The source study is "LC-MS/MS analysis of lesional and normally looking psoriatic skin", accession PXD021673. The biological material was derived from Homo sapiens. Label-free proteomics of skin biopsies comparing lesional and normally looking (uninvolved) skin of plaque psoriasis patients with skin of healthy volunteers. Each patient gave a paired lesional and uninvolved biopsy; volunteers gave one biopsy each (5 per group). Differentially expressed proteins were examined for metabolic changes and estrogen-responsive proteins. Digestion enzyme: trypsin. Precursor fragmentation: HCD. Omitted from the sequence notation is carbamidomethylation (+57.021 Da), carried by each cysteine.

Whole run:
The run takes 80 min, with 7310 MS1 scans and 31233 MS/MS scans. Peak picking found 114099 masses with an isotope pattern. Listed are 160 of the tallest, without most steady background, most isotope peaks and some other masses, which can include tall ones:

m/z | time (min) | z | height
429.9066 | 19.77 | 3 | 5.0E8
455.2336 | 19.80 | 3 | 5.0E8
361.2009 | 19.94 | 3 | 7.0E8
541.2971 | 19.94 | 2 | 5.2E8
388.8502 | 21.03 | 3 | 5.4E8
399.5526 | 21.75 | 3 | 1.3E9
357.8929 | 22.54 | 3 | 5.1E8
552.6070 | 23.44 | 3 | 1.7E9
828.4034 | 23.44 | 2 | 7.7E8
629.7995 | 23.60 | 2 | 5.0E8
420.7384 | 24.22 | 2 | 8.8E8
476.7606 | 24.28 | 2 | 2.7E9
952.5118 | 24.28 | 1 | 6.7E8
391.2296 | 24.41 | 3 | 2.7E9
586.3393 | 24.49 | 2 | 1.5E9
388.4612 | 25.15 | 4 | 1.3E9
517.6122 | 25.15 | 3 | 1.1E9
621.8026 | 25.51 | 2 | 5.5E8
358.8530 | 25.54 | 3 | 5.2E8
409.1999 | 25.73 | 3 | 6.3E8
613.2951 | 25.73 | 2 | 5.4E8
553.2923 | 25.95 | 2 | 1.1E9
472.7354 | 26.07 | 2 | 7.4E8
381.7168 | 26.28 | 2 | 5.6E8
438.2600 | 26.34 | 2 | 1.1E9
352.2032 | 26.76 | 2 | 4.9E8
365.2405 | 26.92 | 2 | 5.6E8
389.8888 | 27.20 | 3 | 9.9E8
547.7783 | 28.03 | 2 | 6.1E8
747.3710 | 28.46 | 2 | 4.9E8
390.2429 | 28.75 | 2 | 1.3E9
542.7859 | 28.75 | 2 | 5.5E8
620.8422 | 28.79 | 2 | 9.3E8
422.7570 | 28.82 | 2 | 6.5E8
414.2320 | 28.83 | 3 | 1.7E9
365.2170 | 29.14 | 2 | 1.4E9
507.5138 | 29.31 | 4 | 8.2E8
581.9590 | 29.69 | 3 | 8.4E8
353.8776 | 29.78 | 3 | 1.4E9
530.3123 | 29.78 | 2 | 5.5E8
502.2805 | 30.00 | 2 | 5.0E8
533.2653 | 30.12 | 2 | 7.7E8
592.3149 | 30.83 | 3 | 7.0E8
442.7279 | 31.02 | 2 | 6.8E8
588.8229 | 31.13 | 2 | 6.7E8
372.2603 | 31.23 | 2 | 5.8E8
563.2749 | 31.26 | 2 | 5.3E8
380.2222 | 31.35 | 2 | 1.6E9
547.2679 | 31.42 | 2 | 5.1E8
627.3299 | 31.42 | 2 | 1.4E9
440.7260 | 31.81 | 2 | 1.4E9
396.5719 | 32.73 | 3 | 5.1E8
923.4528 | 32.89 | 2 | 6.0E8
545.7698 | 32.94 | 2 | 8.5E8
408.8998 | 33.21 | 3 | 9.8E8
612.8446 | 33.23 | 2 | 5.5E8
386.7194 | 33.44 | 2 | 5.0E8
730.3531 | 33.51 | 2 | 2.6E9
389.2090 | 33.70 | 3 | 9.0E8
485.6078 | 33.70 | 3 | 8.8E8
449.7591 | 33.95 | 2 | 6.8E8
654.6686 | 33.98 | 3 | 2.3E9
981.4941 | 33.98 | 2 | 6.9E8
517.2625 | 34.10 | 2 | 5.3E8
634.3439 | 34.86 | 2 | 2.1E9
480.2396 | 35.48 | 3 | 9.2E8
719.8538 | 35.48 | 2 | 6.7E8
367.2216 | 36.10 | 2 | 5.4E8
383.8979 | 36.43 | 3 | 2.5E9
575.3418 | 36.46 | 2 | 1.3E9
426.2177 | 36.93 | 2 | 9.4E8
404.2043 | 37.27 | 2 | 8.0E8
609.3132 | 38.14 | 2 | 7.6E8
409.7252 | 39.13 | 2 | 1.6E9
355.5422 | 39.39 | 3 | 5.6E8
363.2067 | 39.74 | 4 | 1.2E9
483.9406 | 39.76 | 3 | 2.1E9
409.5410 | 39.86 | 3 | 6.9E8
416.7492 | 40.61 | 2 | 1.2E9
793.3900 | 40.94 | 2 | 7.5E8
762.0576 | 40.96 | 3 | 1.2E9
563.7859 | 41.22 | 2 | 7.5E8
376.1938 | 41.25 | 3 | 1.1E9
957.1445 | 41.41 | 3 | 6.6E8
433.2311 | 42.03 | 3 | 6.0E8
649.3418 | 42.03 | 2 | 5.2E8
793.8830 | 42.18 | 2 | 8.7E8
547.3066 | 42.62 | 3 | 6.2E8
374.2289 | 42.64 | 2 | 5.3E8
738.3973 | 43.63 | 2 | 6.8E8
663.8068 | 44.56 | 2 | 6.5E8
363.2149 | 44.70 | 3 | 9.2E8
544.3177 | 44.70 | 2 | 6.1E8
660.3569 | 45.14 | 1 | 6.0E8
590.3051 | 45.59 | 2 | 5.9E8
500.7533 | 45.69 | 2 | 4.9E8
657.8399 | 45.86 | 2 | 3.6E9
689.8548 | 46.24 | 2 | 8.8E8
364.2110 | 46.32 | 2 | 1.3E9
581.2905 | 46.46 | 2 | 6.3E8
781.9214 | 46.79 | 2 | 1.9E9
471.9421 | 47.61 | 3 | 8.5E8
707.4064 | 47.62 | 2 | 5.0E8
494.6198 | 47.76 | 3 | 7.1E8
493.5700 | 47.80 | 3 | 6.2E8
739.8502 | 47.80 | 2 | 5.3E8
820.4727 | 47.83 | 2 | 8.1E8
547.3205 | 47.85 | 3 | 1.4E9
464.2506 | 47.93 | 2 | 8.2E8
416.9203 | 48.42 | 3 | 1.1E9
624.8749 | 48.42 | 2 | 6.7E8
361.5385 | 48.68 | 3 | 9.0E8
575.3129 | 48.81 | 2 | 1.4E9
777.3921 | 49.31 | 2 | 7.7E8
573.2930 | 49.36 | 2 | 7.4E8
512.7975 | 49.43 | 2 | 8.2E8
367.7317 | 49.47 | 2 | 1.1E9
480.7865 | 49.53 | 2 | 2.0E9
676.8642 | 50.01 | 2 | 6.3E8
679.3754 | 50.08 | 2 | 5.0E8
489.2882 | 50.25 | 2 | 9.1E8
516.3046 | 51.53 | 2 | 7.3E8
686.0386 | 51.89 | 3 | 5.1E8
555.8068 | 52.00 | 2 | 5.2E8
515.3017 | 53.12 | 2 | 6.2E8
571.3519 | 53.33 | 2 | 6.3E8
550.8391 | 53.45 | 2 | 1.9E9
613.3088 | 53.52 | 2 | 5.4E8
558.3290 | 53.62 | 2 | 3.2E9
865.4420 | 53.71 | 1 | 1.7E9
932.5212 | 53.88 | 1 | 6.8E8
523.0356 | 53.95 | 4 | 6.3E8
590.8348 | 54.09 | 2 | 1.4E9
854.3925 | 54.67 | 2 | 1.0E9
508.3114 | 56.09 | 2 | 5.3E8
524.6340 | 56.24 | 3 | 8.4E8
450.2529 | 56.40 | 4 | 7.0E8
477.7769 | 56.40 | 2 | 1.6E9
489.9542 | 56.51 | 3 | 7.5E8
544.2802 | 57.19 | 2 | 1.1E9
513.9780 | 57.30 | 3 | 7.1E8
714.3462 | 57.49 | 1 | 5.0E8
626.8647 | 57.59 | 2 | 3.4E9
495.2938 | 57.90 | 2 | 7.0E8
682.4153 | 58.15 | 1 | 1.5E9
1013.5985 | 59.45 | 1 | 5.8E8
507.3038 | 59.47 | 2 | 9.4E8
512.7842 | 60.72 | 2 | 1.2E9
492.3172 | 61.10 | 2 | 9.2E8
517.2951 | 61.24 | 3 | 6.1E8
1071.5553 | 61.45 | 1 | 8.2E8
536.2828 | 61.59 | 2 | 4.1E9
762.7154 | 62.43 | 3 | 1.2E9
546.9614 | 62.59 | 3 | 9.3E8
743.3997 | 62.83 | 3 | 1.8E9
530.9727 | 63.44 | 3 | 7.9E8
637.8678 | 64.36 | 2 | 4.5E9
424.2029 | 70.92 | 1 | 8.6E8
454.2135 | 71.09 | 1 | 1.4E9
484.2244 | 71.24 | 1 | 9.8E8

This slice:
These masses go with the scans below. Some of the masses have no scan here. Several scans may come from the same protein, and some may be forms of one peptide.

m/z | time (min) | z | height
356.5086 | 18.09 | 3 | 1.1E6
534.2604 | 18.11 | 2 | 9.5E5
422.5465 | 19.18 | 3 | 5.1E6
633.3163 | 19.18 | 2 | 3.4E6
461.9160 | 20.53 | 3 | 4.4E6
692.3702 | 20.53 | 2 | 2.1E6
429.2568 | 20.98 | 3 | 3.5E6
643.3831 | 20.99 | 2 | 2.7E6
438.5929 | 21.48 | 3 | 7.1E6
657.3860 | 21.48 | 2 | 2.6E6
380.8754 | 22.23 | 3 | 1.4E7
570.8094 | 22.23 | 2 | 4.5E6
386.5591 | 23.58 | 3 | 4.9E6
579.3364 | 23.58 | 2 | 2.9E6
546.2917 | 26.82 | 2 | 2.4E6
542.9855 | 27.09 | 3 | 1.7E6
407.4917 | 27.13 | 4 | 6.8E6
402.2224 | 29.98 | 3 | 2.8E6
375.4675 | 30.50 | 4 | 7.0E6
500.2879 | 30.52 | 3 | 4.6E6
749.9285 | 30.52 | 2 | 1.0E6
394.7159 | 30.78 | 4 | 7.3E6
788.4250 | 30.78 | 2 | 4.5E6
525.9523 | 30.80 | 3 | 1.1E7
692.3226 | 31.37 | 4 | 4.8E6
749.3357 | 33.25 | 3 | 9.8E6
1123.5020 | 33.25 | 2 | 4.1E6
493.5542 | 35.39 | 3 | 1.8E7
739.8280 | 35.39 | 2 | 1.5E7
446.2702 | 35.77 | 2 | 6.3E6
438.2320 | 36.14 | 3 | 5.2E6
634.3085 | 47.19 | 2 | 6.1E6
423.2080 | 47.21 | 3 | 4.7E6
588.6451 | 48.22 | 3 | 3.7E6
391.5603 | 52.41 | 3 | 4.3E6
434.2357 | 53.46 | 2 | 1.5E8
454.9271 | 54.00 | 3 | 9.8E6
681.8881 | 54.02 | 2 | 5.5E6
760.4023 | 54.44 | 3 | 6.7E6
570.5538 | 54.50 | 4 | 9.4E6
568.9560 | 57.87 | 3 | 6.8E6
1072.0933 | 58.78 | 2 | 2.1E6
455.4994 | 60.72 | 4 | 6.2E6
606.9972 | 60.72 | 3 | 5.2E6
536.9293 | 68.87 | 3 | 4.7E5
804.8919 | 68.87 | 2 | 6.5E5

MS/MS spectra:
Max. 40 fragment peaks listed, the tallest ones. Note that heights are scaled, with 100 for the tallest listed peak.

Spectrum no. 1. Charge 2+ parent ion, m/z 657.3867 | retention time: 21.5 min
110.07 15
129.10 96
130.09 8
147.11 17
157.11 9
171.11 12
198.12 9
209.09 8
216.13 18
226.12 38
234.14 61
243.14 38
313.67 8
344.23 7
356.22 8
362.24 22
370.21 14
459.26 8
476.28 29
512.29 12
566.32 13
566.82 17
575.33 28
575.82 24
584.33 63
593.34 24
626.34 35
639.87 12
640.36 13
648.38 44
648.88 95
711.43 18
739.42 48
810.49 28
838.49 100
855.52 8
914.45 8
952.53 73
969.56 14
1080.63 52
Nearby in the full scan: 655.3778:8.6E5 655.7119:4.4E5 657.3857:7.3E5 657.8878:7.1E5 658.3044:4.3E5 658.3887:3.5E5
Fragment assignments: [(147.11, "y1+"), (234.14, "y2+"), (362.24, "y3+"), (476.28, "y4+"), (512.29, "b4+"), (626.34, "b5+"), (313.67, "b5++"), (739.42, "b6+"), (370.21, "b6++"), (838.49, "b7+"), (952.53, "b8+"), (1080.63, "b9+"), (584.33, "b10++"), (129.10, "y1-H2O+"), (130.09, "y1-NH3+"), (216.13, "y2-H2O+"), (344.23, "y3-H2O+"), (459.26, "y4-NH3+"), (575.33, "b10-H2O++"), (575.82, "b10-NH3++"), (711.43, "a6+"), (810.49, "a7+"), (648.38, "prec-H2O++"), (648.88, "prec-NH3++"), (243.14, "internal-NK")]
Top candidate: RQVQNLVNKSK
Confidence: firm
From: Desmoplakin (DSP, P15924)

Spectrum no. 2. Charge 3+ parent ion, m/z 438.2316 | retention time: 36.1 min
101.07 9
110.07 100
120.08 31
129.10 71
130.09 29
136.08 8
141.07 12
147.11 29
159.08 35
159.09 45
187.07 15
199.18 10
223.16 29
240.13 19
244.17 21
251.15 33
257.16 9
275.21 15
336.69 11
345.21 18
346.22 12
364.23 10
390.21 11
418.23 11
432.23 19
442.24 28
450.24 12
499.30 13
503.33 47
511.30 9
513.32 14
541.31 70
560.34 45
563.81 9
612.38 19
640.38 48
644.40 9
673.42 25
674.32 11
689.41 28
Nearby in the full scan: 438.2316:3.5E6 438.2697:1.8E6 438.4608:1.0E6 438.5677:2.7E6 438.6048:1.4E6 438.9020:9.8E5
Fragment assignments: [(147.11, "y1+"), (450.24, "y4+"), (674.32, "y6+"), (251.15, "b2+"), (364.23, "b3+"), (511.30, "b4+"), (432.23, "b7++"), (129.10, "y1-H2O+"), (130.09, "y1-NH3+"), (346.22, "b3-H2O+"), (223.16, "a2+"), (101.07, "immonium Q"), (110.07, "immonium H"), (120.08, "immonium F")]
Top candidate: HLLFQSHMATK
Confidence: firm
From: Septin-10 (SEPTIN10, Q9P0V9)

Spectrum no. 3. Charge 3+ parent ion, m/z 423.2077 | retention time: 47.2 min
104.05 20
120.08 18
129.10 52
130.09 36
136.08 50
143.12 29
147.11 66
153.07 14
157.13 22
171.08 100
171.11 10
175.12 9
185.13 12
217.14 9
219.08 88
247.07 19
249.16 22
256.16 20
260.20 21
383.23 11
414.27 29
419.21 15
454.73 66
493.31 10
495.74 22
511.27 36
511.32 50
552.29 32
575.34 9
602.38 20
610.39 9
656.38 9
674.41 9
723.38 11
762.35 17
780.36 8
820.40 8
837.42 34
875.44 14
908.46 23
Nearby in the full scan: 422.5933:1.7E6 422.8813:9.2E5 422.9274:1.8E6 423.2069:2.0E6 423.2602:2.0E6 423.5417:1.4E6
Fragment assignments: [(147.11, "y1+"), (723.38, "y6+"), (837.42, "y7+"), (419.21, "y7++"), (908.46, "y8+"), (454.73, "y8++"), (511.27, "y9++"), (247.07, "b2+"), (129.10, "y1-H2O+"), (130.09, "y1-NH3+"), (820.40, "y7-NH3+"), (219.08, "a2+"), (157.13, "internal-LA-CO"), (185.13, "internal-LA"), (104.05, "immonium M"), (120.08, "immonium F")]
Top candidate: DMLANFRGSEK
Confidence: firm
From: Desmoplakin (DSP, P15924)
Probable second peptide in the scan: LKSVPMVPPGIK (3+), giving y2+ 260.20, y4+ 414.27, y5+ 511.32, y6+ 610.39, b6+ 656.38

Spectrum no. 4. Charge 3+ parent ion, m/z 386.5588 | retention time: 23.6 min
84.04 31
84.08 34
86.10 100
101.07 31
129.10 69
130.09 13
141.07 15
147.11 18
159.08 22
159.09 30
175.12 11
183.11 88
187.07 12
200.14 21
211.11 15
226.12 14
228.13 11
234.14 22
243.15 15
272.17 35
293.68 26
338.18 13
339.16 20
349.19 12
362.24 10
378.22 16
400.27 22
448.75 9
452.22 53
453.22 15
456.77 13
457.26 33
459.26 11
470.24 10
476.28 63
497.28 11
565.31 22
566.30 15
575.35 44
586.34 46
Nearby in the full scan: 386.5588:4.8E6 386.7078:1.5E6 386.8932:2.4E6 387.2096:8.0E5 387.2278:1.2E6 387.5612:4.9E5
Against scan 1, the neutral mass is about 156.10 Da lighter. Recurring here: that scan's y1+, y2+, y3+ and y4+. Shifted by that mass: that scan's b5+ to 470.24 (b4+ here).
Fragment assignments: [(147.11, "y1+"), (234.14, "y2+"), (362.24, "y3+"), (476.28, "y4+"), (575.35, "y5+"), (228.13, "b2+"), (470.24, "b4+"), (129.10, "y1-H2O+"), (130.09, "y1-NH3+"), (459.26, "y4-NH3+"), (456.77, "y8-H2O++"), (457.26, "y8-NH3++"), (211.11, "b2-NH3+"), (338.18, "b3-H2O+"), (339.16, "b3-NH3+"), (452.22, "b4-H2O+"), (565.31, "b5-H2O+"), (566.30, "b5-NH3+"), (101.07, "a1+"), (200.14, "a2+"), (243.15, "internal-NK"), (84.04, "immonium Q-NH3"), (84.08, "immonium K-NH3"), (86.10, "immonium L/I")]
Top candidate: QVQNLVNKSK
Confidence: firm
From: Desmoplakin (DSP, P15924)

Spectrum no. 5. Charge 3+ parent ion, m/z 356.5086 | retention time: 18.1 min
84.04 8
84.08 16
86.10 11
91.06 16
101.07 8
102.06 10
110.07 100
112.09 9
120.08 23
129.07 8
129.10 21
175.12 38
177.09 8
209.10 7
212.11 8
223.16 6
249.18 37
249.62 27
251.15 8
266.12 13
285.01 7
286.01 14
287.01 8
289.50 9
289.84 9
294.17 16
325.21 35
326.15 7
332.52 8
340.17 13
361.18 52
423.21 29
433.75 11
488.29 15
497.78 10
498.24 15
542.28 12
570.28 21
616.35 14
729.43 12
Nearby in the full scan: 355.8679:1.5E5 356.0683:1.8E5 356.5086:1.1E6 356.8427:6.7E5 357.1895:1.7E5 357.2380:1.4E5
Fragment assignments: [(175.12, "y1+"), (361.18, "y3+"), (498.24, "y4+"), (249.62, "y4++"), (294.17, "b2+"), (423.21, "b3+"), (212.11, "b3++"), (570.28, "b4+"), (542.28, "a4+"), (84.04, "immonium E-H2O"), (102.06, "immonium E"), (110.07, "immonium H"), (112.09, "immonium R-NH3"), (120.08, "immonium F")]
Top candidate: RHEFHGER
Confidence: firm
From: Septin-10 (SEPTIN10, Q9P0V9)

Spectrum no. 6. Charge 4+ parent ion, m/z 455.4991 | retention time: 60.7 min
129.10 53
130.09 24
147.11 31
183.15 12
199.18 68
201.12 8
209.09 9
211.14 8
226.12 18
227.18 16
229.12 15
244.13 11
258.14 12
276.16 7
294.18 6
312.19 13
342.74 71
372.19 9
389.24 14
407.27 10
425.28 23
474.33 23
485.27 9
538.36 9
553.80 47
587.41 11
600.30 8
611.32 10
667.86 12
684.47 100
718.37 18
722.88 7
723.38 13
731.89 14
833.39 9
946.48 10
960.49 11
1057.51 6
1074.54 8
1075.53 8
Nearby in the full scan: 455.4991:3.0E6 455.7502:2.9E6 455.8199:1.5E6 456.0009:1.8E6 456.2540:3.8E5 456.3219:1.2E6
Fragment assignments: [(147.11, "y1+"), (276.16, "y2+"), (389.24, "y3+"), (553.80, "y8++"), (611.32, "y9++"), (667.86, "y10++"), (731.89, "y11++"), (229.12, "b2+"), (485.27, "b4+"), (129.10, "y1-H2O+"), (130.09, "y1-NH3+"), (258.14, "y2-H2O+"), (722.88, "y11-H2O++"), (723.38, "y11-NH3++"), (201.12, "a2+"), (372.19, "internal-DKQ")]
Top candidate: IDKQIDFRLWDLEK
Confidence: firm
From: Desmoplakin (DSP, P15924)

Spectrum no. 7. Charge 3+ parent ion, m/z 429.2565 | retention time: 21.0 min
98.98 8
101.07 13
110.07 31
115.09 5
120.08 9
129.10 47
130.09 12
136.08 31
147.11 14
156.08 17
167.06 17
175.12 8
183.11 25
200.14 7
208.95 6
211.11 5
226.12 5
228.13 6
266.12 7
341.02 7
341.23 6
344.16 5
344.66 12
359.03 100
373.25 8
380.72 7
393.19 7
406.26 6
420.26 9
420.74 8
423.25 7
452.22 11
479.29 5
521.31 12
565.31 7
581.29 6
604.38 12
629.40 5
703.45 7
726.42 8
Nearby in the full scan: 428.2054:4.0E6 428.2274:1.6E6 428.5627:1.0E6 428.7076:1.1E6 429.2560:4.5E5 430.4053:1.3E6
Compared with scan 4, the neutral mass is about 128.09 Da heavier. Shared peaks include that scan's b2+ and y1+. Moved by the same mass: scan 4's y4+ to 604.38 (y5+ here), y5+ to 703.45 (y6+ here).
Fragment assignments: [(147.11, "y1+"), (604.38, "y5+"), (703.45, "y6+"), (228.13, "b2+"), (129.10, "y1-H2O+"), (130.09, "y1-NH3+"), (521.31, "y9-NH3++"), (211.11, "b2-NH3+"), (452.22, "b4-H2O+"), (565.31, "b5-H2O+"), (101.07, "a1+"), (200.14, "a2+"), (423.25, "prec-H2O+++")]
Top candidate: QVQNLVNKSKK
Confidence: good
From: Desmoplakin (DSP, P15924)

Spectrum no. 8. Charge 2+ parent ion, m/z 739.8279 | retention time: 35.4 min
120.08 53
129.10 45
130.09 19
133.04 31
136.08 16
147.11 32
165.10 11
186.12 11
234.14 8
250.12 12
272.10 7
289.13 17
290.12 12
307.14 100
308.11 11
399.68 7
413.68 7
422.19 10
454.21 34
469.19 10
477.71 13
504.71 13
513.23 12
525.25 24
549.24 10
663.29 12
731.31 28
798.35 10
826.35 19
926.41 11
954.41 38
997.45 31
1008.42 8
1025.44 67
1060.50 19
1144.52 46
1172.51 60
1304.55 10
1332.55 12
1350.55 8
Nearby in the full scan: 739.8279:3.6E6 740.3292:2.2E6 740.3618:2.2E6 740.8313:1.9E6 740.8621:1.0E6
Fragment assignments: [(147.11, "y1+"), (307.14, "y2+"), (454.21, "y3+"), (525.25, "y4+"), (549.24, "b4+"), (663.29, "b5+"), (826.35, "b6+"), (413.68, "b6++"), (954.41, "b7+"), (477.71, "b7++"), (1025.44, "b8+"), (513.23, "b8++"), (1172.51, "b9+"), (1332.55, "b10+"), (129.10, "y1-H2O+"), (130.09, "y1-NH3+"), (289.13, "y2-H2O+"), (290.12, "y2-NH3+"), (469.19, "b7-NH3++"), (1008.42, "b8-NH3+"), (504.71, "b8-NH3++"), (250.12, "a2+"), (798.35, "a6+"), (926.41, "a7+"), (997.45, "a8+"), (1144.52, "a9+"), (1304.55, "a10+"), (731.31, "prec-NH3++"), (308.11, "internal-FC"), (120.08, "immonium F"), (133.04, "immonium C(cam)"), (136.08, "immonium Y")]
Top candidate: NYRDNYQAFCK
Confidence: firm
From: Desmoplakin (DSP, P15924)

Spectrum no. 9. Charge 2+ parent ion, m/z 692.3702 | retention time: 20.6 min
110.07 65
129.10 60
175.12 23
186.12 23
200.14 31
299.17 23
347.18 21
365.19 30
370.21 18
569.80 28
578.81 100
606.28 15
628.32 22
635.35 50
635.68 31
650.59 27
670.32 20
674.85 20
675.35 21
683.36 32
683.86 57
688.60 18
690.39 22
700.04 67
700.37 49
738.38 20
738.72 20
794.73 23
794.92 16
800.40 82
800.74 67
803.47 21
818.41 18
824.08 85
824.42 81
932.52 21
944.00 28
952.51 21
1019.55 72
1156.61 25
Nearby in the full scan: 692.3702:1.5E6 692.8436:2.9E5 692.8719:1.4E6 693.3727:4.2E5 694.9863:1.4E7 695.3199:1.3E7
Fragment assignments: [(690.39, "y6+"), (803.47, "y7+"), (932.52, "y8+"), (1019.55, "y9+"), (1156.61, "y10+"), (578.81, "y10++"), (635.35, "y11++"), (365.19, "b3+"), (129.10, "y1-H2O+"), (569.80, "y10-H2O++"), (347.18, "b3-H2O+"), (200.14, "a2+"), (683.36, "prec-H2O++"), (683.86, "prec-NH3++"), (110.07, "immonium H")]
Top candidate: NLHSEISGKRDK
Confidence: firm
From: Desmoplakin (DSP, P15924)

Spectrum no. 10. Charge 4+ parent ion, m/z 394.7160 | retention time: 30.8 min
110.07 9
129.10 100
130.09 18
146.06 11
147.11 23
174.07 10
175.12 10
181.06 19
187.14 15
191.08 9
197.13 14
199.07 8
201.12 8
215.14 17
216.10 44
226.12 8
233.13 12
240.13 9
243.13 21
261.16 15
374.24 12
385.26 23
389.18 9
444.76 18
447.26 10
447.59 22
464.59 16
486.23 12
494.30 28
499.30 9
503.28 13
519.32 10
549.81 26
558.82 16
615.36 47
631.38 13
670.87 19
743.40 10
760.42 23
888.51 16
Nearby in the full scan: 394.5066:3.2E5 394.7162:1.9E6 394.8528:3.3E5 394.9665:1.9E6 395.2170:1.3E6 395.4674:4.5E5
Fragment assignments: [(147.11, "y1+"), (261.16, "y2+"), (374.24, "y3+"), (503.28, "y4+"), (631.38, "y5+"), (760.42, "y6+"), (888.51, "y7+"), (444.76, "y7++"), (494.30, "y8++"), (558.82, "y9++"), (615.36, "y10++"), (129.10, "y1-H2O+"), (130.09, "y1-NH3+"), (549.81, "y9-H2O++"), (670.87, "y11-NH3++"), (191.08, "a2+"), (215.14, "internal-LE-CO"), (216.10, "internal-SQ"), (243.13, "internal-LE")]
Top candidate: MSQLEVKEKELNK
Confidence: firm
From: Desmoplakin (DSP, P15924)

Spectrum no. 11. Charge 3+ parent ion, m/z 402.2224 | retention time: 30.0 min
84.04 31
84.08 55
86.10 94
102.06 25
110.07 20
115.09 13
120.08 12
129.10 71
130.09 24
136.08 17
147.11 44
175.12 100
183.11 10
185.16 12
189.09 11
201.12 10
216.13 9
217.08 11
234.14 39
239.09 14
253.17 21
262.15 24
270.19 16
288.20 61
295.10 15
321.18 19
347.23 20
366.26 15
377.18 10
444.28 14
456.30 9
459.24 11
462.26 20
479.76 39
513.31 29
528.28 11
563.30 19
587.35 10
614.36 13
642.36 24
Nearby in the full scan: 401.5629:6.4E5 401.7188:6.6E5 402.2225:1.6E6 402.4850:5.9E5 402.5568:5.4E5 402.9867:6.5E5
Fragment assignments: [(147.11, "y1+"), (234.14, "y2+"), (347.23, "y3+"), (462.26, "y4+"), (563.30, "y5+"), (270.19, "b2+"), (456.30, "b4+"), (513.31, "b5+"), (642.36, "b6+"), (129.10, "y1-H2O+"), (130.09, "y1-NH3+"), (216.13, "y2-H2O+"), (253.17, "b2-NH3+"), (614.36, "a6+"), (84.04, "immonium E-H2O"), (84.08, "immonium K-NH3"), (86.10, "immonium L/I"), (102.06, "immonium E")]
Top candidate: LRVSGETDLSK
Confidence: firm
From: Inositol monophosphatase 2 (IMPA2, O14732)

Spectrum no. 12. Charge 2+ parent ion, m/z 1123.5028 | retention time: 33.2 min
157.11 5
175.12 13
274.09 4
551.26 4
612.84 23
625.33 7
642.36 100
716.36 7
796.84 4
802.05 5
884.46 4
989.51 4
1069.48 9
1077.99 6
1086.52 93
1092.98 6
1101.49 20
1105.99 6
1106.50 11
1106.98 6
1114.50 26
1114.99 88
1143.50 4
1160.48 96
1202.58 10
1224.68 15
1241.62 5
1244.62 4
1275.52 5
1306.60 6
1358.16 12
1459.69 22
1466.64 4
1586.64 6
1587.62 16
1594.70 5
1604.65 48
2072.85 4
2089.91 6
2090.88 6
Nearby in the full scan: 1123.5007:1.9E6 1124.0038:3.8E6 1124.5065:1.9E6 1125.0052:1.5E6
Fragment assignments: [(175.12, "y1+"), (551.26, "y5+"), (1160.48, "y10+"), (1275.52, "y11+"), (1604.65, "y14+"), (2089.91, "y19+"), (642.36, "b6+"), (884.46, "b8+"), (1086.52, "b10+"), (1306.60, "b12+"), (1466.64, "b13+"), (1594.70, "b14+"), (157.11, "y1-H2O+"), (1586.64, "y14-H2O+"), (1587.62, "y14-NH3+"), (2072.85, "y19-NH3+"), (625.33, "b6-NH3+"), (1069.48, "b10-NH3+"), (1114.50, "prec-H2O++"), (1114.99, "prec-NH3++")]
Top candidate: RGVITDQNSDGYCQTGTMSR
Confidence: firm
From: Desmoplakin (DSP, P15924)

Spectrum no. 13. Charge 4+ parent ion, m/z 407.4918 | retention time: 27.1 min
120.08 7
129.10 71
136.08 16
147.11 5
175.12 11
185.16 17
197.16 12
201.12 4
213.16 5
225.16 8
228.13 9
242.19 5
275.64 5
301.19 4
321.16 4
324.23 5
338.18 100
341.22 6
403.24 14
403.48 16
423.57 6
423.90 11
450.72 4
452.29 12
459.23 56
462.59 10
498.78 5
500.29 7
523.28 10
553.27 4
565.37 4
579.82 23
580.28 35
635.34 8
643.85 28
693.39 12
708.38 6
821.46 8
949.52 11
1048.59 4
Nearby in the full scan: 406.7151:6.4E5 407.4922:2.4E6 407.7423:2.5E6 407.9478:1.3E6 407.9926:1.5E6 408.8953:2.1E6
Fragment assignments: [(175.12, "y1+"), (338.18, "y2+"), (275.64, "y4++"), (459.23, "y7++"), (523.28, "y8++"), (579.82, "y9++"), (643.85, "y10++"), (693.39, "y11++"), (462.59, "y11+++"), (500.29, "y12+++"), (242.19, "b2+"), (321.16, "y2-NH3+"), (450.72, "y7-NH3++"), (635.34, "y10-NH3++"), (225.16, "b2-NH3+"), (324.23, "b3-NH3+"), (452.29, "b4-NH3+"), (565.37, "b5-NH3+"), (403.24, "prec-NH3++++"), (185.16, "internal-IV-CO"), (213.16, "internal-IV"), (228.13, "internal-VQ"), (341.22, "internal-IVQ"), (136.08, "immonium Y"), (403.48, "prec-NH3++++ isotope")]
Top candidate: KIVQLKPRNPDYR
Confidence: firm
From: Desmoplakin (DSP, P15924)

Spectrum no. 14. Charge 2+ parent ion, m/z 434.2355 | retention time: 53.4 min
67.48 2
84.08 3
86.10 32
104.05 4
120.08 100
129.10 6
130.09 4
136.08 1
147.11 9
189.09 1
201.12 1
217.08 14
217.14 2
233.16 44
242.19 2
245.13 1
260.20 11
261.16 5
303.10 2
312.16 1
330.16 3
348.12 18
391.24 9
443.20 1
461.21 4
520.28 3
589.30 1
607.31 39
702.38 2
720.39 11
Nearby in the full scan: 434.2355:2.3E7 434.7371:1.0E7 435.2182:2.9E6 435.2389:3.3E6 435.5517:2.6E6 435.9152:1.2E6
Fragment assignments: [(147.11, "y1+"), (260.20, "y2+"), (391.24, "y3+"), (520.28, "y4+"), (607.31, "y5+"), (720.39, "y6+"), (261.16, "b2+"), (129.10, "y1-H2O+"), (130.09, "y1-NH3+"), (242.19, "y2-H2O+"), (589.30, "y5-H2O+"), (702.38, "y6-H2O+"), (233.16, "a2+"), (189.09, "internal-SE-CO"), (201.12, "internal-LS"), (217.08, "internal-SE"), (217.14, "internal-ML-CO"), (245.13, "internal-ML"), (312.16, "internal-LSE-H2O"), (330.16, "internal-LSE"), (348.12, "internal-SEM"), (461.21, "internal-LSEM"), (84.08, "immonium K-NH3"), (86.10, "immonium L/I"), (104.05, "immonium M"), (120.08, "immonium F")]
Top candidate: FLSEMLK
Confidence: firm
From: Desmoplakin (DSP, P15924)

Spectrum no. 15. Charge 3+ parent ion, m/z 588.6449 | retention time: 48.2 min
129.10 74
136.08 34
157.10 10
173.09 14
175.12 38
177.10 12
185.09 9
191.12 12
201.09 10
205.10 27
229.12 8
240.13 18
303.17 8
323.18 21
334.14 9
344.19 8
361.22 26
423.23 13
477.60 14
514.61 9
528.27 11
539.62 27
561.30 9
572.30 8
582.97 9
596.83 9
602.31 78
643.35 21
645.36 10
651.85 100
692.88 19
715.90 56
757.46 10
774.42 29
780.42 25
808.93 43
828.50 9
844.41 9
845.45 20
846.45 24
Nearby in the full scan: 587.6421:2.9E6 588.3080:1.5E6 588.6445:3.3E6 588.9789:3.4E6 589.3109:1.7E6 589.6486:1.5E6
Fragment assignments: [(175.12, "y1+"), (645.36, "y4+"), (323.18, "y4++"), (602.31, "y9++"), (651.85, "y10++"), (715.90, "y11++"), (477.60, "y11+++"), (780.42, "y12++"), (808.93, "y13++"), (539.62, "y13+++"), (205.10, "b2+"), (334.14, "b3+"), (561.30, "b5+"), (844.41, "y6-NH3+"), (177.10, "a2+")]
Top candidate: FGEKVTQLTDRWQR
Confidence: firm
From: Desmoplakin (DSP, P15924)

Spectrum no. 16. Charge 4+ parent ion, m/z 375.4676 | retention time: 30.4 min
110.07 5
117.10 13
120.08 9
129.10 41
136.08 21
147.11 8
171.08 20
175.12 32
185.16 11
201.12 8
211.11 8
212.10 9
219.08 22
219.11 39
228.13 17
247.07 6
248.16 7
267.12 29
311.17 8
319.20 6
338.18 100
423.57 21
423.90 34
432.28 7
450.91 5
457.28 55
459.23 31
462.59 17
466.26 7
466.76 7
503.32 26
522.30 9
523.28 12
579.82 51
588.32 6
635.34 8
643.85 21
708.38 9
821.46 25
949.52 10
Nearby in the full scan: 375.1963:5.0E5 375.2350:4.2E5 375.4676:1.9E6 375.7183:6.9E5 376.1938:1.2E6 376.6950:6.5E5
Against scan 13, this peptide measures about 128.10 Da lighter. Shared peaks include that scan's y1+, y2+, y7++, y8++, y9++, y10++ and y11+++.
Fragment assignments: [(175.12, "y1+"), (338.18, "y2+"), (459.23, "y7++"), (523.28, "y8++"), (579.82, "y9++"), (643.85, "y10++"), (462.59, "y11+++"), (635.34, "y10-NH3++"), (185.16, "a2+"), (136.08, "immonium Y")]
Top candidate: IVQLKPRNPDYR
Confidence: firm
From: Desmoplakin (DSP, P15924)

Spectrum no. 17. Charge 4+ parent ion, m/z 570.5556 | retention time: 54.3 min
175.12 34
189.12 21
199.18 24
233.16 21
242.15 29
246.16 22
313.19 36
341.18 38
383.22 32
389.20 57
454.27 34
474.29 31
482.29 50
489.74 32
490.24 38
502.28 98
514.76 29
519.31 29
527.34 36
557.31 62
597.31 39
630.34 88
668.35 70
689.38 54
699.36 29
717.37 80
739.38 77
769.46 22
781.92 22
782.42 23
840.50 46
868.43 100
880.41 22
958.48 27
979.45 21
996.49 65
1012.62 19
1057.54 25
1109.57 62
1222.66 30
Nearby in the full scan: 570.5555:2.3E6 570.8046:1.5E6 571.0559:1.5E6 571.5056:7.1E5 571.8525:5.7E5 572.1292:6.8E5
Fragment assignments: [(175.12, "y1+"), (246.16, "y2+"), (383.22, "y3+"), (482.29, "y4+"), (597.31, "y5+"), (668.35, "y6+"), (739.38, "y7+"), (868.43, "y8+"), (996.49, "y9+"), (1109.57, "y10+"), (1222.66, "y11+"), (781.92, "y15++"), (389.20, "b3+"), (502.28, "b4+"), (630.34, "b5+"), (717.37, "b6+"), (958.48, "b9+"), (1057.54, "b10+"), (979.45, "y9-NH3+"), (489.74, "y9-H2O++"), (490.24, "y9-NH3++"), (699.36, "b6-H2O+"), (474.29, "a4+"), (689.38, "a6+"), (242.15, "internal-IQ"), (341.18, "internal-PSGV"), (454.27, "internal-PSGVI"), (782.42, "y15++ isotope")]
Top candidate: RTMIQSPSGVILQEAADVHAR
Confidence: firm
From: Desmoplakin (DSP, P15924)

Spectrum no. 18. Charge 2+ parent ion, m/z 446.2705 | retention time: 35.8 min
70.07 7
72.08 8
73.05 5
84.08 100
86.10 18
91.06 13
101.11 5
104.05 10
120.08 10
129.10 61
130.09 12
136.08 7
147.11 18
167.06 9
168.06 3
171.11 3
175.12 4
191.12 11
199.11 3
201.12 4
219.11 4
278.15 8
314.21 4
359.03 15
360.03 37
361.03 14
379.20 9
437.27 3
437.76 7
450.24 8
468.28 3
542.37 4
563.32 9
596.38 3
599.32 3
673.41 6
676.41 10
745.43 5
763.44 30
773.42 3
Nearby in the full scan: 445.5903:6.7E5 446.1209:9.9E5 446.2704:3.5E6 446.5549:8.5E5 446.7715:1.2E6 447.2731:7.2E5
Fragment assignments: [(147.11, "y1+"), (278.15, "y2+"), (379.20, "y3+"), (450.24, "y4+"), (563.32, "y5+"), (676.41, "y6+"), (763.44, "y7+"), (745.43, "b7+"), (129.10, "y1-H2O+"), (130.09, "y1-NH3+"), (199.11, "b2-NH3+"), (596.38, "b6-H2O+"), (101.11, "a1+"), (437.27, "prec-H2O++"), (437.76, "prec-NH3++"), (314.21, "internal-SLL"), (84.08, "immonium K-NH3"), (86.10, "immonium L/I"), (104.05, "immonium M")]
Top candidate: KSLLATMK
Confidence: firm
From: Desmoplakin (DSP, P15924)

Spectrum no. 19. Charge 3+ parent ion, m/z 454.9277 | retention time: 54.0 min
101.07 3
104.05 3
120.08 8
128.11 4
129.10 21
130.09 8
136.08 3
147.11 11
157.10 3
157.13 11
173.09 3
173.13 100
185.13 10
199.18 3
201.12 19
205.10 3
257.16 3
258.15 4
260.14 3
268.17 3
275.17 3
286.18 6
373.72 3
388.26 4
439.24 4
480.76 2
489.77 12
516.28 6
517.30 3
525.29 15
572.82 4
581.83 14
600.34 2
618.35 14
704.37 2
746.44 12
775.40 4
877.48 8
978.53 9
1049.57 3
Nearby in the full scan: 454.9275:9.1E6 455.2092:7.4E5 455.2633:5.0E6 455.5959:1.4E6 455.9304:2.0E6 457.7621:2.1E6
Fragment assignments: [(147.11, "y1+"), (275.17, "y2+"), (388.26, "y3+"), (517.30, "y4+"), (618.35, "y5+"), (746.44, "y6+"), (373.72, "y6++"), (877.48, "y7+"), (439.24, "y7++"), (978.53, "y8+"), (489.77, "y8++"), (1049.57, "y9+"), (525.29, "y9++"), (581.83, "y10++"), (201.12, "b2+"), (129.10, "y1-H2O+"), (130.09, "y1-NH3+"), (257.16, "y2-H2O+"), (258.15, "y2-NH3+"), (600.34, "y5-H2O+"), (480.76, "y8-H2O++"), (516.28, "y9-H2O++"), (572.82, "y10-H2O++"), (173.13, "a2+"), (157.13, "internal-LA-CO"), (173.09, "internal-AT"), (185.13, "internal-LA"), (260.14, "internal-MK"), (268.17, "internal-LAT-H2O"), (286.18, "internal-LAT"), (101.07, "immonium Q"), (104.05, "immonium M")]
Top candidate: SLLATMKTELQK
Confidence: firm
From: Desmoplakin (DSP, P15924)

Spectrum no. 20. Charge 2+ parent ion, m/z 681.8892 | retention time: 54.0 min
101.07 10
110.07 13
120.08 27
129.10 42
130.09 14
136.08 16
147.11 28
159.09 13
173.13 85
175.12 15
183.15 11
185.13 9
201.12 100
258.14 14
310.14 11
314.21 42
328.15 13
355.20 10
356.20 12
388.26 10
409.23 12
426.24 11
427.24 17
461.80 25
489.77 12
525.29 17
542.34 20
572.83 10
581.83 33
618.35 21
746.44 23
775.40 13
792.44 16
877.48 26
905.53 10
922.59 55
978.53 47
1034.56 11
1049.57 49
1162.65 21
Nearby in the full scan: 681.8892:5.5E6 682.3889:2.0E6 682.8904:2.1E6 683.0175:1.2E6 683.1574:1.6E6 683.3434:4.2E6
The same neutral mass as scan 19, at another charge and at about the same time. Shared peaks include scan 19's y5+, y6+, y7+, y8+, y8++, y9+, y9++ and y10++.
Fragment assignments: [(147.11, "y1+"), (388.26, "y3+"), (618.35, "y5+"), (746.44, "y6+"), (877.48, "y7+"), (978.53, "y8+"), (489.77, "y8++"), (1049.57, "y9+"), (525.29, "y9++"), (1162.65, "y10+"), (581.83, "y10++"), (201.12, "b2+"), (314.21, "b3+"), (129.10, "y1-H2O+"), (130.09, "y1-NH3+"), (258.14, "y2-NH3+"), (572.83, "y10-H2O++"), (173.13, "a2+"), (185.13, "internal-LA"), (101.07, "immonium Q")]
Top candidate: SLLATMKTELQK
Confidence: firm
From: Desmoplakin (DSP, P15924)

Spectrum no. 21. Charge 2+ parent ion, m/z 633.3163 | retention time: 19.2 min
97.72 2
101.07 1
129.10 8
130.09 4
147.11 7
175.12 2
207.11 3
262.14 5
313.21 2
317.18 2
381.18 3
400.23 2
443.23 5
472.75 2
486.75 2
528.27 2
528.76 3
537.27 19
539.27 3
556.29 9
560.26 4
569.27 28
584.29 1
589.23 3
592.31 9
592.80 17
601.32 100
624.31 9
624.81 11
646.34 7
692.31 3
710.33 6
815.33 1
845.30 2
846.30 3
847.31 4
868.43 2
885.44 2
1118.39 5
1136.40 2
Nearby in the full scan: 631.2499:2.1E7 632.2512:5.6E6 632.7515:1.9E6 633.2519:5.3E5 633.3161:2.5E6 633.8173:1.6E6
Fragment assignments: [(147.11, "y1+"), (381.18, "y3+"), (710.33, "y6+"), (313.21, "b2+"), (556.29, "b4+"), (885.44, "b7+"), (443.23, "b7++"), (486.75, "b8++"), (560.26, "b9++"), (129.10, "y1-H2O+"), (130.09, "y1-NH3+"), (317.18, "y3-CH4SO+"), (646.34, "y6-CH4SO+"), (539.27, "b4-NH3+"), (868.43, "b7-NH3+"), (601.32, "prec-CH4SO++"), (624.31, "prec-H2O++"), (101.07, "immonium Q")]
Top candidate: RRQDSLESM(ox)K
Confidence: firm
From: Desmoplakin (DSP, P15924)

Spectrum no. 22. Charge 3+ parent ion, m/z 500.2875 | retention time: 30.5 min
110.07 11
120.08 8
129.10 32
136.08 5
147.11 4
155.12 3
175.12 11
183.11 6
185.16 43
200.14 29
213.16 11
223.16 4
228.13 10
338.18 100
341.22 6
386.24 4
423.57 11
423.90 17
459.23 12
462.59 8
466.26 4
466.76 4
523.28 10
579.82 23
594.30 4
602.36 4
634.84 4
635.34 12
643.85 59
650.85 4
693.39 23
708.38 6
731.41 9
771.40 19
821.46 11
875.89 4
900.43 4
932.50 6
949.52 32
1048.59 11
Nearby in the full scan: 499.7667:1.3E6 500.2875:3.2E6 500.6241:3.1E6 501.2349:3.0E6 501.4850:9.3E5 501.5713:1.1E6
Same neutral mass as scan 16, at another charge and at about the same time. The peaks in common include that scan's y1+, y2+, y7++, y8++, y9++, y10++ and y11+++.
Fragment assignments: [(175.12, "y1+"), (338.18, "y2+"), (459.23, "y7++"), (523.28, "y8++"), (579.82, "y9++"), (643.85, "y10++"), (693.39, "y11++"), (462.59, "y11+++"), (213.16, "b2+"), (341.22, "b3+"), (900.43, "y7-NH3+"), (634.84, "y10-H2O++"), (635.34, "y10-NH3++"), (185.16, "a2+"), (200.14, "internal-VQ-CO"), (228.13, "internal-VQ"), (136.08, "immonium Y")]
Top candidate: IVQLKPRNPDYR
Confidence: firm
From: Desmoplakin (DSP, P15924)

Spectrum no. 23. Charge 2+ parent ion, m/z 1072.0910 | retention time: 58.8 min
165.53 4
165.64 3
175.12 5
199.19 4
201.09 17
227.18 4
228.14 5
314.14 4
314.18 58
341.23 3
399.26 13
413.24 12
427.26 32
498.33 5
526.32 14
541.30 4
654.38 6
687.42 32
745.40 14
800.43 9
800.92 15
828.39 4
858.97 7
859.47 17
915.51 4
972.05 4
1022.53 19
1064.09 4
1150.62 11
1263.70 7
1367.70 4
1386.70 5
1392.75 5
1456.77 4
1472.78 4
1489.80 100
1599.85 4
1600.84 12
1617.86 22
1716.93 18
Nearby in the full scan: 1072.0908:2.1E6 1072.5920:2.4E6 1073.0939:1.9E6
Fragment assignments: [(687.42, "y6+"), (859.47, "y8+"), (1022.53, "y9+"), (1150.62, "y10+"), (1263.70, "y11+"), (1392.75, "y12+"), (1489.80, "y13+"), (745.40, "y13++"), (1617.86, "y14+"), (1716.93, "y15+"), (858.97, "y15++"), (915.51, "y16++"), (972.05, "y17++"), (427.26, "b4+"), (526.32, "b5+"), (654.38, "b6+"), (1456.77, "b13+"), (1472.78, "y13-NH3+"), (1599.85, "y14-H2O+"), (1600.84, "y14-NH3+"), (800.43, "y14-H2O++"), (800.92, "y14-NH3++"), (399.26, "a4+"), (498.33, "a5+")]
Top candidate: AELIVQPELKYGDGIQLTR
Confidence: firm
From: Desmoplakin (DSP, P15924)

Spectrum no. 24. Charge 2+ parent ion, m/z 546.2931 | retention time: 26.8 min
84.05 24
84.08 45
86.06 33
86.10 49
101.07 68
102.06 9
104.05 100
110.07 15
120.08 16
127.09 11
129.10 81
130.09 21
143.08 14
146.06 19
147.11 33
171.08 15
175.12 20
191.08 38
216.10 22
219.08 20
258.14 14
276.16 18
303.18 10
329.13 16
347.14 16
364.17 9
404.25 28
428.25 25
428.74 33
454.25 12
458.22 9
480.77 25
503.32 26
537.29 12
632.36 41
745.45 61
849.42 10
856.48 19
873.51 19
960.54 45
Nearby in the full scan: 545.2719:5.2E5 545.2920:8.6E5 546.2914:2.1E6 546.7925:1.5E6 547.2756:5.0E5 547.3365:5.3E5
Against scan 10, the neutral mass is about 484.26 Da lighter. Shared peaks include that scan's y1+. Moved by the same mass: that scan's y6+ to 276.16 (y2+ here), y7+ to 404.25 (y3+ here).
Fragment assignments: [(147.11, "y1+"), (276.16, "y2+"), (404.25, "y3+"), (503.32, "y4+"), (632.36, "y5+"), (745.45, "y6+"), (873.51, "y7+"), (960.54, "y8+"), (480.77, "y8++"), (219.08, "b2+"), (347.14, "b3+"), (129.10, "y1-H2O+"), (130.09, "y1-NH3+"), (258.14, "y2-H2O+"), (856.48, "y7-NH3+"), (428.25, "y7-H2O++"), (428.74, "y7-NH3++"), (329.13, "b3-H2O+"), (191.08, "a2+"), (537.29, "prec-H2O++"), (216.10, "internal-SQ"), (458.22, "internal-SQLE"), (84.05, "immonium E-H2O"), (84.08, "immonium K-NH3"), (86.10, "immonium L/I"), (101.07, "immonium Q"), (102.06, "immonium E"), (104.05, "immonium M")]
Top candidate: MSQLEVKEK
Confidence: firm
From: Desmoplakin (DSP, P15924)

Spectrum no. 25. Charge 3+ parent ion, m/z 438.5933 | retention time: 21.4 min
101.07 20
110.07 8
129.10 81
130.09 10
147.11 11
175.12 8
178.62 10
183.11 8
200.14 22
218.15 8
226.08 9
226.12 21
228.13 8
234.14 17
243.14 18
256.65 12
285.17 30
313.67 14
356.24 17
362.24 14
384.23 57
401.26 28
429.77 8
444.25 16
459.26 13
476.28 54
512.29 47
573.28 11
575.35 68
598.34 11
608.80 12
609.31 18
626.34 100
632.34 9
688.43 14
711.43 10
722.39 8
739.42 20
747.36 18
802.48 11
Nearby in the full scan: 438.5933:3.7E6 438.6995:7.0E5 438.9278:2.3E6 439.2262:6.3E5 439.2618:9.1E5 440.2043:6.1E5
The same neutral mass as scan 1, at another charge and at about the same time. Shared peaks include that scan's b4+, b5+, b5++, b6+, y1+, y2+, y3+ and y4+.
Fragment assignments: [(147.11, "y1+"), (234.14, "y2+"), (362.24, "y3+"), (476.28, "y4+"), (575.35, "y5+"), (688.43, "y6+"), (802.48, "y7+"), (285.17, "b2+"), (384.23, "b3+"), (512.29, "b4+"), (256.65, "b4++"), (626.34, "b5+"), (313.67, "b5++"), (739.42, "b6+"), (129.10, "y1-H2O+"), (130.09, "y1-NH3+"), (459.26, "y4-NH3+"), (609.31, "b5-NH3+"), (722.39, "b6-NH3+"), (356.24, "a3+"), (598.34, "a5+"), (711.43, "a6+"), (200.14, "internal-QV-CO"), (228.13, "internal-QV"), (243.14, "internal-NK"), (101.07, "immonium Q")]
Top candidate: RQVQNLVNKSK
Confidence: firm
From: Desmoplakin (DSP, P15924)

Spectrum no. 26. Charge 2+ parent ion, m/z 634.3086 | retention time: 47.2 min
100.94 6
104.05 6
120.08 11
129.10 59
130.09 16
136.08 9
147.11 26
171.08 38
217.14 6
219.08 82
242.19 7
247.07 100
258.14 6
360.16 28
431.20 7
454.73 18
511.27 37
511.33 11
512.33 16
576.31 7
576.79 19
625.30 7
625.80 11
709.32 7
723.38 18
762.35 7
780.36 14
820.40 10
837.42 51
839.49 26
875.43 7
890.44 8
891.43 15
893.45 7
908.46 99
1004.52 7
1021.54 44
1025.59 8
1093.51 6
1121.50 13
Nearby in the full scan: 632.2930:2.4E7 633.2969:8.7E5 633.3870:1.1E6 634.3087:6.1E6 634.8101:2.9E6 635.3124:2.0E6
Same neutral mass as scan 3, at another charge and at about the same time. Recurring here: that scan's b2+, y1+, y6+, y7+, y8+, y8++ and y9++.
Fragment assignments: [(147.11, "y1+"), (576.31, "y5+"), (723.38, "y6+"), (837.42, "y7+"), (908.46, "y8+"), (454.73, "y8++"), (1021.54, "y9+"), (511.27, "y9++"), (576.79, "y10++"), (247.07, "b2+"), (360.16, "b3+"), (431.20, "b4+"), (1121.50, "b10+"), (129.10, "y1-H2O+"), (130.09, "y1-NH3+"), (258.14, "y2-H2O+"), (820.40, "y7-NH3+"), (890.44, "y8-H2O+"), (891.43, "y8-NH3+"), (1004.52, "y9-NH3+"), (219.08, "a2+"), (1093.51, "a10+"), (625.30, "prec-H2O++"), (625.80, "prec-NH3++"), (104.05, "immonium M"), (120.08, "immonium F")]
Top candidate: DMLANFRGSEK
Confidence: firm
From: Desmoplakin (DSP, P15924)

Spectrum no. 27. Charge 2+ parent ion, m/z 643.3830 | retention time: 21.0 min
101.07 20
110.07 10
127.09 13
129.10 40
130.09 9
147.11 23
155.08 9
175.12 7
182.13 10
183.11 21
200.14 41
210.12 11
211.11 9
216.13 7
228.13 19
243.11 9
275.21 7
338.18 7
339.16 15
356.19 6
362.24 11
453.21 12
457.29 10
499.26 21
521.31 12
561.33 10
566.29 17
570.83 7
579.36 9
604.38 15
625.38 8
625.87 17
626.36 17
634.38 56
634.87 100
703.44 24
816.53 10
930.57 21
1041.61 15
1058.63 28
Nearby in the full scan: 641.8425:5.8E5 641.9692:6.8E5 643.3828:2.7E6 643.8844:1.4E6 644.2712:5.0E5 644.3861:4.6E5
Same neutral mass as scan 7, at another charge and at about the same time. Recurring here: that scan's b2+, y1+, y5+ and y6+.
Fragment assignments: [(147.11, "y1+"), (275.21, "y2+"), (362.24, "y3+"), (604.38, "y5+"), (703.44, "y6+"), (816.53, "y7+"), (930.57, "y8+"), (1058.63, "y9+"), (579.36, "y10++"), (228.13, "b2+"), (356.19, "b3+"), (129.10, "y1-H2O+"), (130.09, "y1-NH3+"), (1041.61, "y9-NH3+"), (521.31, "y9-NH3++"), (210.12, "b2-H2O+"), (211.11, "b2-NH3+"), (338.18, "b3-H2O+"), (339.16, "b3-NH3+"), (453.21, "b4-NH3+"), (566.29, "b5-NH3+"), (561.33, "b10-H2O++"), (101.07, "a1+"), (200.14, "a2+"), (634.38, "prec-H2O++"), (634.87, "prec-NH3++"), (216.13, "internal-KS"), (243.11, "internal-QN")]
Top candidate: QVQNLVNKSKK
Confidence: firm
From: Desmoplakin (DSP, P15924)

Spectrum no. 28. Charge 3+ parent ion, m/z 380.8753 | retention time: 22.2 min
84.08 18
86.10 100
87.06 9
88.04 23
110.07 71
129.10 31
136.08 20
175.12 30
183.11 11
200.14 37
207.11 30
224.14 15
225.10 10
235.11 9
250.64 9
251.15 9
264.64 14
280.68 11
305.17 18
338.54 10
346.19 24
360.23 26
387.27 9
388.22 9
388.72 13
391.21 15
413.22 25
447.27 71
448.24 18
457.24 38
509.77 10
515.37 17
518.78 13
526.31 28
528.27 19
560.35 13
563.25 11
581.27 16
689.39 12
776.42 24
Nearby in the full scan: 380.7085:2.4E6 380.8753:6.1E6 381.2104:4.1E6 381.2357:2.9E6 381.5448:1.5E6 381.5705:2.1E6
Against scan 9, this peptide measures about 243.12 Da lighter. Moved by the same mass, divided by the ion's charge: scan 9's y6+ to 447.27 (y4+ here), y7+ to 560.35 (y5+ here), y8+ to 689.39 (y6+ here), y9+ to 776.42 (y7+ here), y10++ to 457.24 (y8++ here).
Fragment assignments: [(175.12, "y1+"), (360.23, "y3+"), (447.27, "y4+"), (224.14, "y4++"), (560.35, "y5+"), (280.68, "y5++"), (689.39, "y6+"), (776.42, "y7+"), (388.72, "y7++"), (457.24, "y8++"), (305.17, "y8+++"), (581.27, "b5+"), (448.24, "y8-H2O++"), (563.25, "b5-H2O+"), (87.06, "a1+"), (200.14, "a2+"), (225.10, "internal-HS"), (251.15, "internal-LH"), (84.08, "immonium K-NH3"), (86.10, "immonium L/I"), (110.07, "immonium H")]
Top candidate: NLHSEISGKR
Confidence: firm
From: Desmoplakin (DSP, P15924)

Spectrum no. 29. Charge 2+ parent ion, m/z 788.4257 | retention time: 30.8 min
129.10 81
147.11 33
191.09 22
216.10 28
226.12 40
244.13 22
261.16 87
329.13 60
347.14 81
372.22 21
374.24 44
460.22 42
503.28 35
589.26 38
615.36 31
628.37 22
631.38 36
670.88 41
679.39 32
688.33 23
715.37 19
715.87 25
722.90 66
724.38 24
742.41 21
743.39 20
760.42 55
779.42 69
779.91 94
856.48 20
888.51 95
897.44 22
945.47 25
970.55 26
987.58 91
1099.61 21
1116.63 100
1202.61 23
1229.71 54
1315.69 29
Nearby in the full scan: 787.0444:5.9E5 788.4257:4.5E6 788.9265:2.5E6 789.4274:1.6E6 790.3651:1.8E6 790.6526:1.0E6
Same neutral mass as scan 10, at another charge and at about the same time. Recurring here: that scan's y1+, y2+, y3+, y4+, y5+, y6+, y7+ and y10++.
Fragment assignments: [(147.11, "y1+"), (261.16, "y2+"), (374.24, "y3+"), (503.28, "y4+"), (631.38, "y5+"), (760.42, "y6+"), (888.51, "y7+"), (987.58, "y8+"), (1116.63, "y9+"), (1229.71, "y10+"), (615.36, "y10++"), (679.39, "y11++"), (722.90, "y12++"), (347.14, "b3+"), (460.22, "b4+"), (589.26, "b5+"), (688.33, "b6+"), (945.47, "b8+"), (1202.61, "b10+"), (1315.69, "b11+"), (715.37, "b12++"), (129.10, "y1-H2O+"), (244.13, "y2-NH3+"), (742.41, "y6-H2O+"), (743.39, "y6-NH3+"), (970.55, "y8-NH3+"), (1099.61, "y9-NH3+"), (670.88, "y11-NH3++"), (329.13, "b3-H2O+"), (191.09, "a2+"), (779.42, "prec-H2O++"), (779.91, "prec-NH3++"), (216.10, "internal-SQ"), (715.87, "b12++ isotope")]
Top candidate: MSQLEVKEKELNK
Confidence: firm
From: Desmoplakin (DSP, P15924)

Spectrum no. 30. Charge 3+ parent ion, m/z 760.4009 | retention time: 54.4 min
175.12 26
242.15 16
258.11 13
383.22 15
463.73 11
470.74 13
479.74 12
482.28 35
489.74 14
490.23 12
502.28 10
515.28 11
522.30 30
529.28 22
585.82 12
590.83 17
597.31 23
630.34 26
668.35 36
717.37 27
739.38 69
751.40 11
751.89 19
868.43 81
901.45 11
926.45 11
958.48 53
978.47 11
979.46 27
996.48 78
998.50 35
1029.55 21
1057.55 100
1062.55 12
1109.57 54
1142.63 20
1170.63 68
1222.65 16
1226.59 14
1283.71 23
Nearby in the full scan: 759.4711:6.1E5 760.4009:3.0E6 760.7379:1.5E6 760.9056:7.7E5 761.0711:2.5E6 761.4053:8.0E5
The same neutral mass as scan 17, at another charge and at about the same time. Shared peaks include scan 17's y4+, y5+, y6+, y7+, y8+, y9+, y10+ and y11+.
Fragment assignments: [(175.12, "y1+"), (383.22, "y3+"), (482.28, "y4+"), (597.31, "y5+"), (668.35, "y6+"), (739.38, "y7+"), (868.43, "y8+"), (996.48, "y9+"), (1109.57, "y10+"), (1222.65, "y11+"), (502.28, "b4+"), (630.34, "b5+"), (717.37, "b6+"), (901.45, "b8+"), (958.48, "b9+"), (479.74, "b9++"), (1057.55, "b10+"), (529.28, "b10++"), (1170.63, "b11+"), (585.82, "b11++"), (1283.71, "b12+"), (978.47, "y9-H2O+"), (979.46, "y9-NH3+"), (489.74, "y9-H2O++"), (490.23, "y9-NH3++"), (470.74, "b9-H2O++"), (1029.55, "a10+"), (1142.63, "a11+"), (242.15, "internal-IQ"), (258.11, "internal-QE")]
Top candidate: RTMIQSPSGVILQEAADVHAR
Confidence: firm
From: Desmoplakin (DSP, P15924)

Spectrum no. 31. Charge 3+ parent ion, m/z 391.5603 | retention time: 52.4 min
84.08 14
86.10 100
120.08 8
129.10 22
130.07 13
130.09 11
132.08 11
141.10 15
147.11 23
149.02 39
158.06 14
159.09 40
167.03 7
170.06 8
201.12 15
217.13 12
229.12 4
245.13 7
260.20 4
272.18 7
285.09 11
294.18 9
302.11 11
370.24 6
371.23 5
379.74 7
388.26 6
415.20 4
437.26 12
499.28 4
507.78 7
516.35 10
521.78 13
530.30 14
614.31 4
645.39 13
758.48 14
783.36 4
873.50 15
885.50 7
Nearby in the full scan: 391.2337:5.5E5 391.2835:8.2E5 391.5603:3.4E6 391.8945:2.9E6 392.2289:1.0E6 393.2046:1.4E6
Fragment assignments: [(147.11, "y1+"), (260.20, "y2+"), (388.26, "y3+"), (516.35, "y4+"), (645.39, "y5+"), (758.48, "y6+"), (379.74, "y6++"), (873.50, "y7+"), (437.26, "y7++"), (530.30, "y8++"), (415.20, "b3+"), (129.10, "y1-H2O+"), (130.09, "y1-NH3+"), (370.24, "y3-H2O+"), (371.23, "y3-NH3+"), (521.78, "y8-NH3++"), (272.18, "a2+"), (201.12, "internal-DL-CO"), (229.12, "internal-DL"), (302.11, "internal-WD"), (499.28, "internal-LEKQ"), (84.08, "immonium K-NH3"), (86.10, "immonium L/I"), (159.09, "immonium W")]
Top candidate: LWDLEKQIK
Confidence: firm
From: Desmoplakin (DSP, P15924)

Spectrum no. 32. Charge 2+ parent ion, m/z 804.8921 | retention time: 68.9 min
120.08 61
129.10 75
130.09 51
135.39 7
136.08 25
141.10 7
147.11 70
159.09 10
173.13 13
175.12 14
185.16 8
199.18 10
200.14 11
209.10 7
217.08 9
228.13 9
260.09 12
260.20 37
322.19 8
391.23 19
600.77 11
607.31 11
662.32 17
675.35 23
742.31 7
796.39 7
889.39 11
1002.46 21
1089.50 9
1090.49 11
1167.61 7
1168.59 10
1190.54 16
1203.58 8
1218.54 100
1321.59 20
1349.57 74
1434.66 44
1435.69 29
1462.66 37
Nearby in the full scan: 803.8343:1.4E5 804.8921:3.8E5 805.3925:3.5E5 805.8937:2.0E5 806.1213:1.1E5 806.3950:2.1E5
Compared with scan 14, this peptide measures about 741.31 Da heavier. Shared peaks include that scan's y1+, y2+, y3+ and y5+. Moved by the same mass: that scan's b2+ to 1002.46 (b8+ here).
Fragment assignments: [(147.11, "y1+"), (260.20, "y2+"), (391.23, "y3+"), (607.31, "y5+"), (675.35, "y10++"), (260.09, "b3+"), (742.31, "b6+"), (889.39, "b7+"), (1002.46, "b8+"), (1089.50, "b9+"), (1218.54, "b10+"), (1349.57, "b11+"), (1462.66, "b12+"), (129.10, "y1-H2O+"), (130.09, "y1-NH3+"), (600.77, "b10-H2O++"), (1190.54, "a10+"), (1321.59, "a11+"), (1434.66, "a12+"), (796.39, "prec-NH3++"), (217.08, "internal-SE"), (120.08, "immonium F"), (136.08, "immonium Y"), (1090.49, "b9+ isotope")]
Top candidate: SGDYYRFLSEMLK
Confidence: firm
From: Desmoplakin (DSP, P15924)

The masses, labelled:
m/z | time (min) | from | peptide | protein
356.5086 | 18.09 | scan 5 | RHEFHGER | SEPTIN10
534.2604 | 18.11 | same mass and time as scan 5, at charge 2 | RHEFHGER | SEPTIN10
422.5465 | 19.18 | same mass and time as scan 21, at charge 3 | RRQDSLESM(ox)K | DSP
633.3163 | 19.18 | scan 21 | RRQDSLESM(ox)K | DSP
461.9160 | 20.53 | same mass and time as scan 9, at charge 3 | NLHSEISGKRDK | DSP
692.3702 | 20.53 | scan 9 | NLHSEISGKRDK | DSP
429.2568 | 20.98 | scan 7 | QVQNLVNKSKK | DSP
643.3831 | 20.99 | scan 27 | QVQNLVNKSKK | DSP
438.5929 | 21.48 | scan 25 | RQVQNLVNKSK | DSP
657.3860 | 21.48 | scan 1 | RQVQNLVNKSK | DSP
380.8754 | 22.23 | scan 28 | NLHSEISGKR | DSP
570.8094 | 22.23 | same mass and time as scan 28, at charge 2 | NLHSEISGKR | DSP
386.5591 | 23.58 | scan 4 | QVQNLVNKSK | DSP
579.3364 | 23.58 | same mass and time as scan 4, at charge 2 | QVQNLVNKSK | DSP
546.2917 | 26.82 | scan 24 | MSQLEVKEK | DSP
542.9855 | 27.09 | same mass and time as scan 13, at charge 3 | KIVQLKPRNPDYR | DSP
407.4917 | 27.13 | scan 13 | KIVQLKPRNPDYR | DSP
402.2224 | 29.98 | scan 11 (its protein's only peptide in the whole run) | LRVSGETDLSK | IMPA2 (rests on one peptide)
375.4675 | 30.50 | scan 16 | IVQLKPRNPDYR | DSP
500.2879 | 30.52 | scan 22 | IVQLKPRNPDYR | DSP
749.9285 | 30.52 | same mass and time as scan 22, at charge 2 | IVQLKPRNPDYR | DSP
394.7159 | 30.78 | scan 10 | MSQLEVKEKELNK | DSP
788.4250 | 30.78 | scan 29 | MSQLEVKEKELNK | DSP
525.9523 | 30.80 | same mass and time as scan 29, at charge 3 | MSQLEVKEKELNK | DSP
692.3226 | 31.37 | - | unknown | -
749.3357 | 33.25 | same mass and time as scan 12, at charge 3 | RGVITDQNSDGYCQTGTMSR | DSP
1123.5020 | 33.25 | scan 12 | RGVITDQNSDGYCQTGTMSR | DSP
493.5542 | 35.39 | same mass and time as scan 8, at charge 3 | NYRDNYQAFCK | DSP
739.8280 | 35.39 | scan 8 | NYRDNYQAFCK | DSP
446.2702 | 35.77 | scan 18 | KSLLATMK | DSP
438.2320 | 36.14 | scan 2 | HLLFQSHMATK | SEPTIN10
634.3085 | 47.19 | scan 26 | DMLANFRGSEK | DSP
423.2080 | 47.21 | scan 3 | DMLANFRGSEK | DSP
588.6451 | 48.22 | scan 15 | FGEKVTQLTDRWQR | DSP
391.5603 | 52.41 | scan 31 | LWDLEKQIK | DSP
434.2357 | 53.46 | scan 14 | FLSEMLK | DSP
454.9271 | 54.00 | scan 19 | SLLATMKTELQK | DSP
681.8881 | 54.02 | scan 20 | SLLATMKTELQK | DSP
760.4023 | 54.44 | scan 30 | RTMIQSPSGVILQEAADVHAR | DSP
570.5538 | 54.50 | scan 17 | RTMIQSPSGVILQEAADVHAR | DSP
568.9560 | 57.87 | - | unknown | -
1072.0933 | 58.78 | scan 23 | AELIVQPELKYGDGIQLTR | DSP
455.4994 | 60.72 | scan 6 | IDKQIDFRLWDLEK | DSP
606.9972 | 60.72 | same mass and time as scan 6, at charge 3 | IDKQIDFRLWDLEK | DSP
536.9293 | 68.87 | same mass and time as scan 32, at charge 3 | SGDYYRFLSEMLK | DSP
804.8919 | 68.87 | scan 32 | SGDYYRFLSEMLK | DSP

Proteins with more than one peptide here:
- Scans 1, 3, 4, 6, 7, 8, 9, 10, 12, 13, 14, 15, 16, 17, 18, 19, 20, 21, 22, 23, 24, 25, 26, 27, 28, 29, 30, 31 and 32: 22 peptides of Desmoplakin (DSP, P15924). These scans cover residues 45-64, 85-103, 316-328, 433-456, 728-738, 822-834, 856-886, 890-900, 907-916, 932-943, 982-1002 and 1010-1022 of its 2871 residues.
- Scans 2 and 5: 2 peptides of Septin-10 (SEPTIN10, Q9P0V9). These scans cover residues 9-19 and 352-359 of its 454 residues.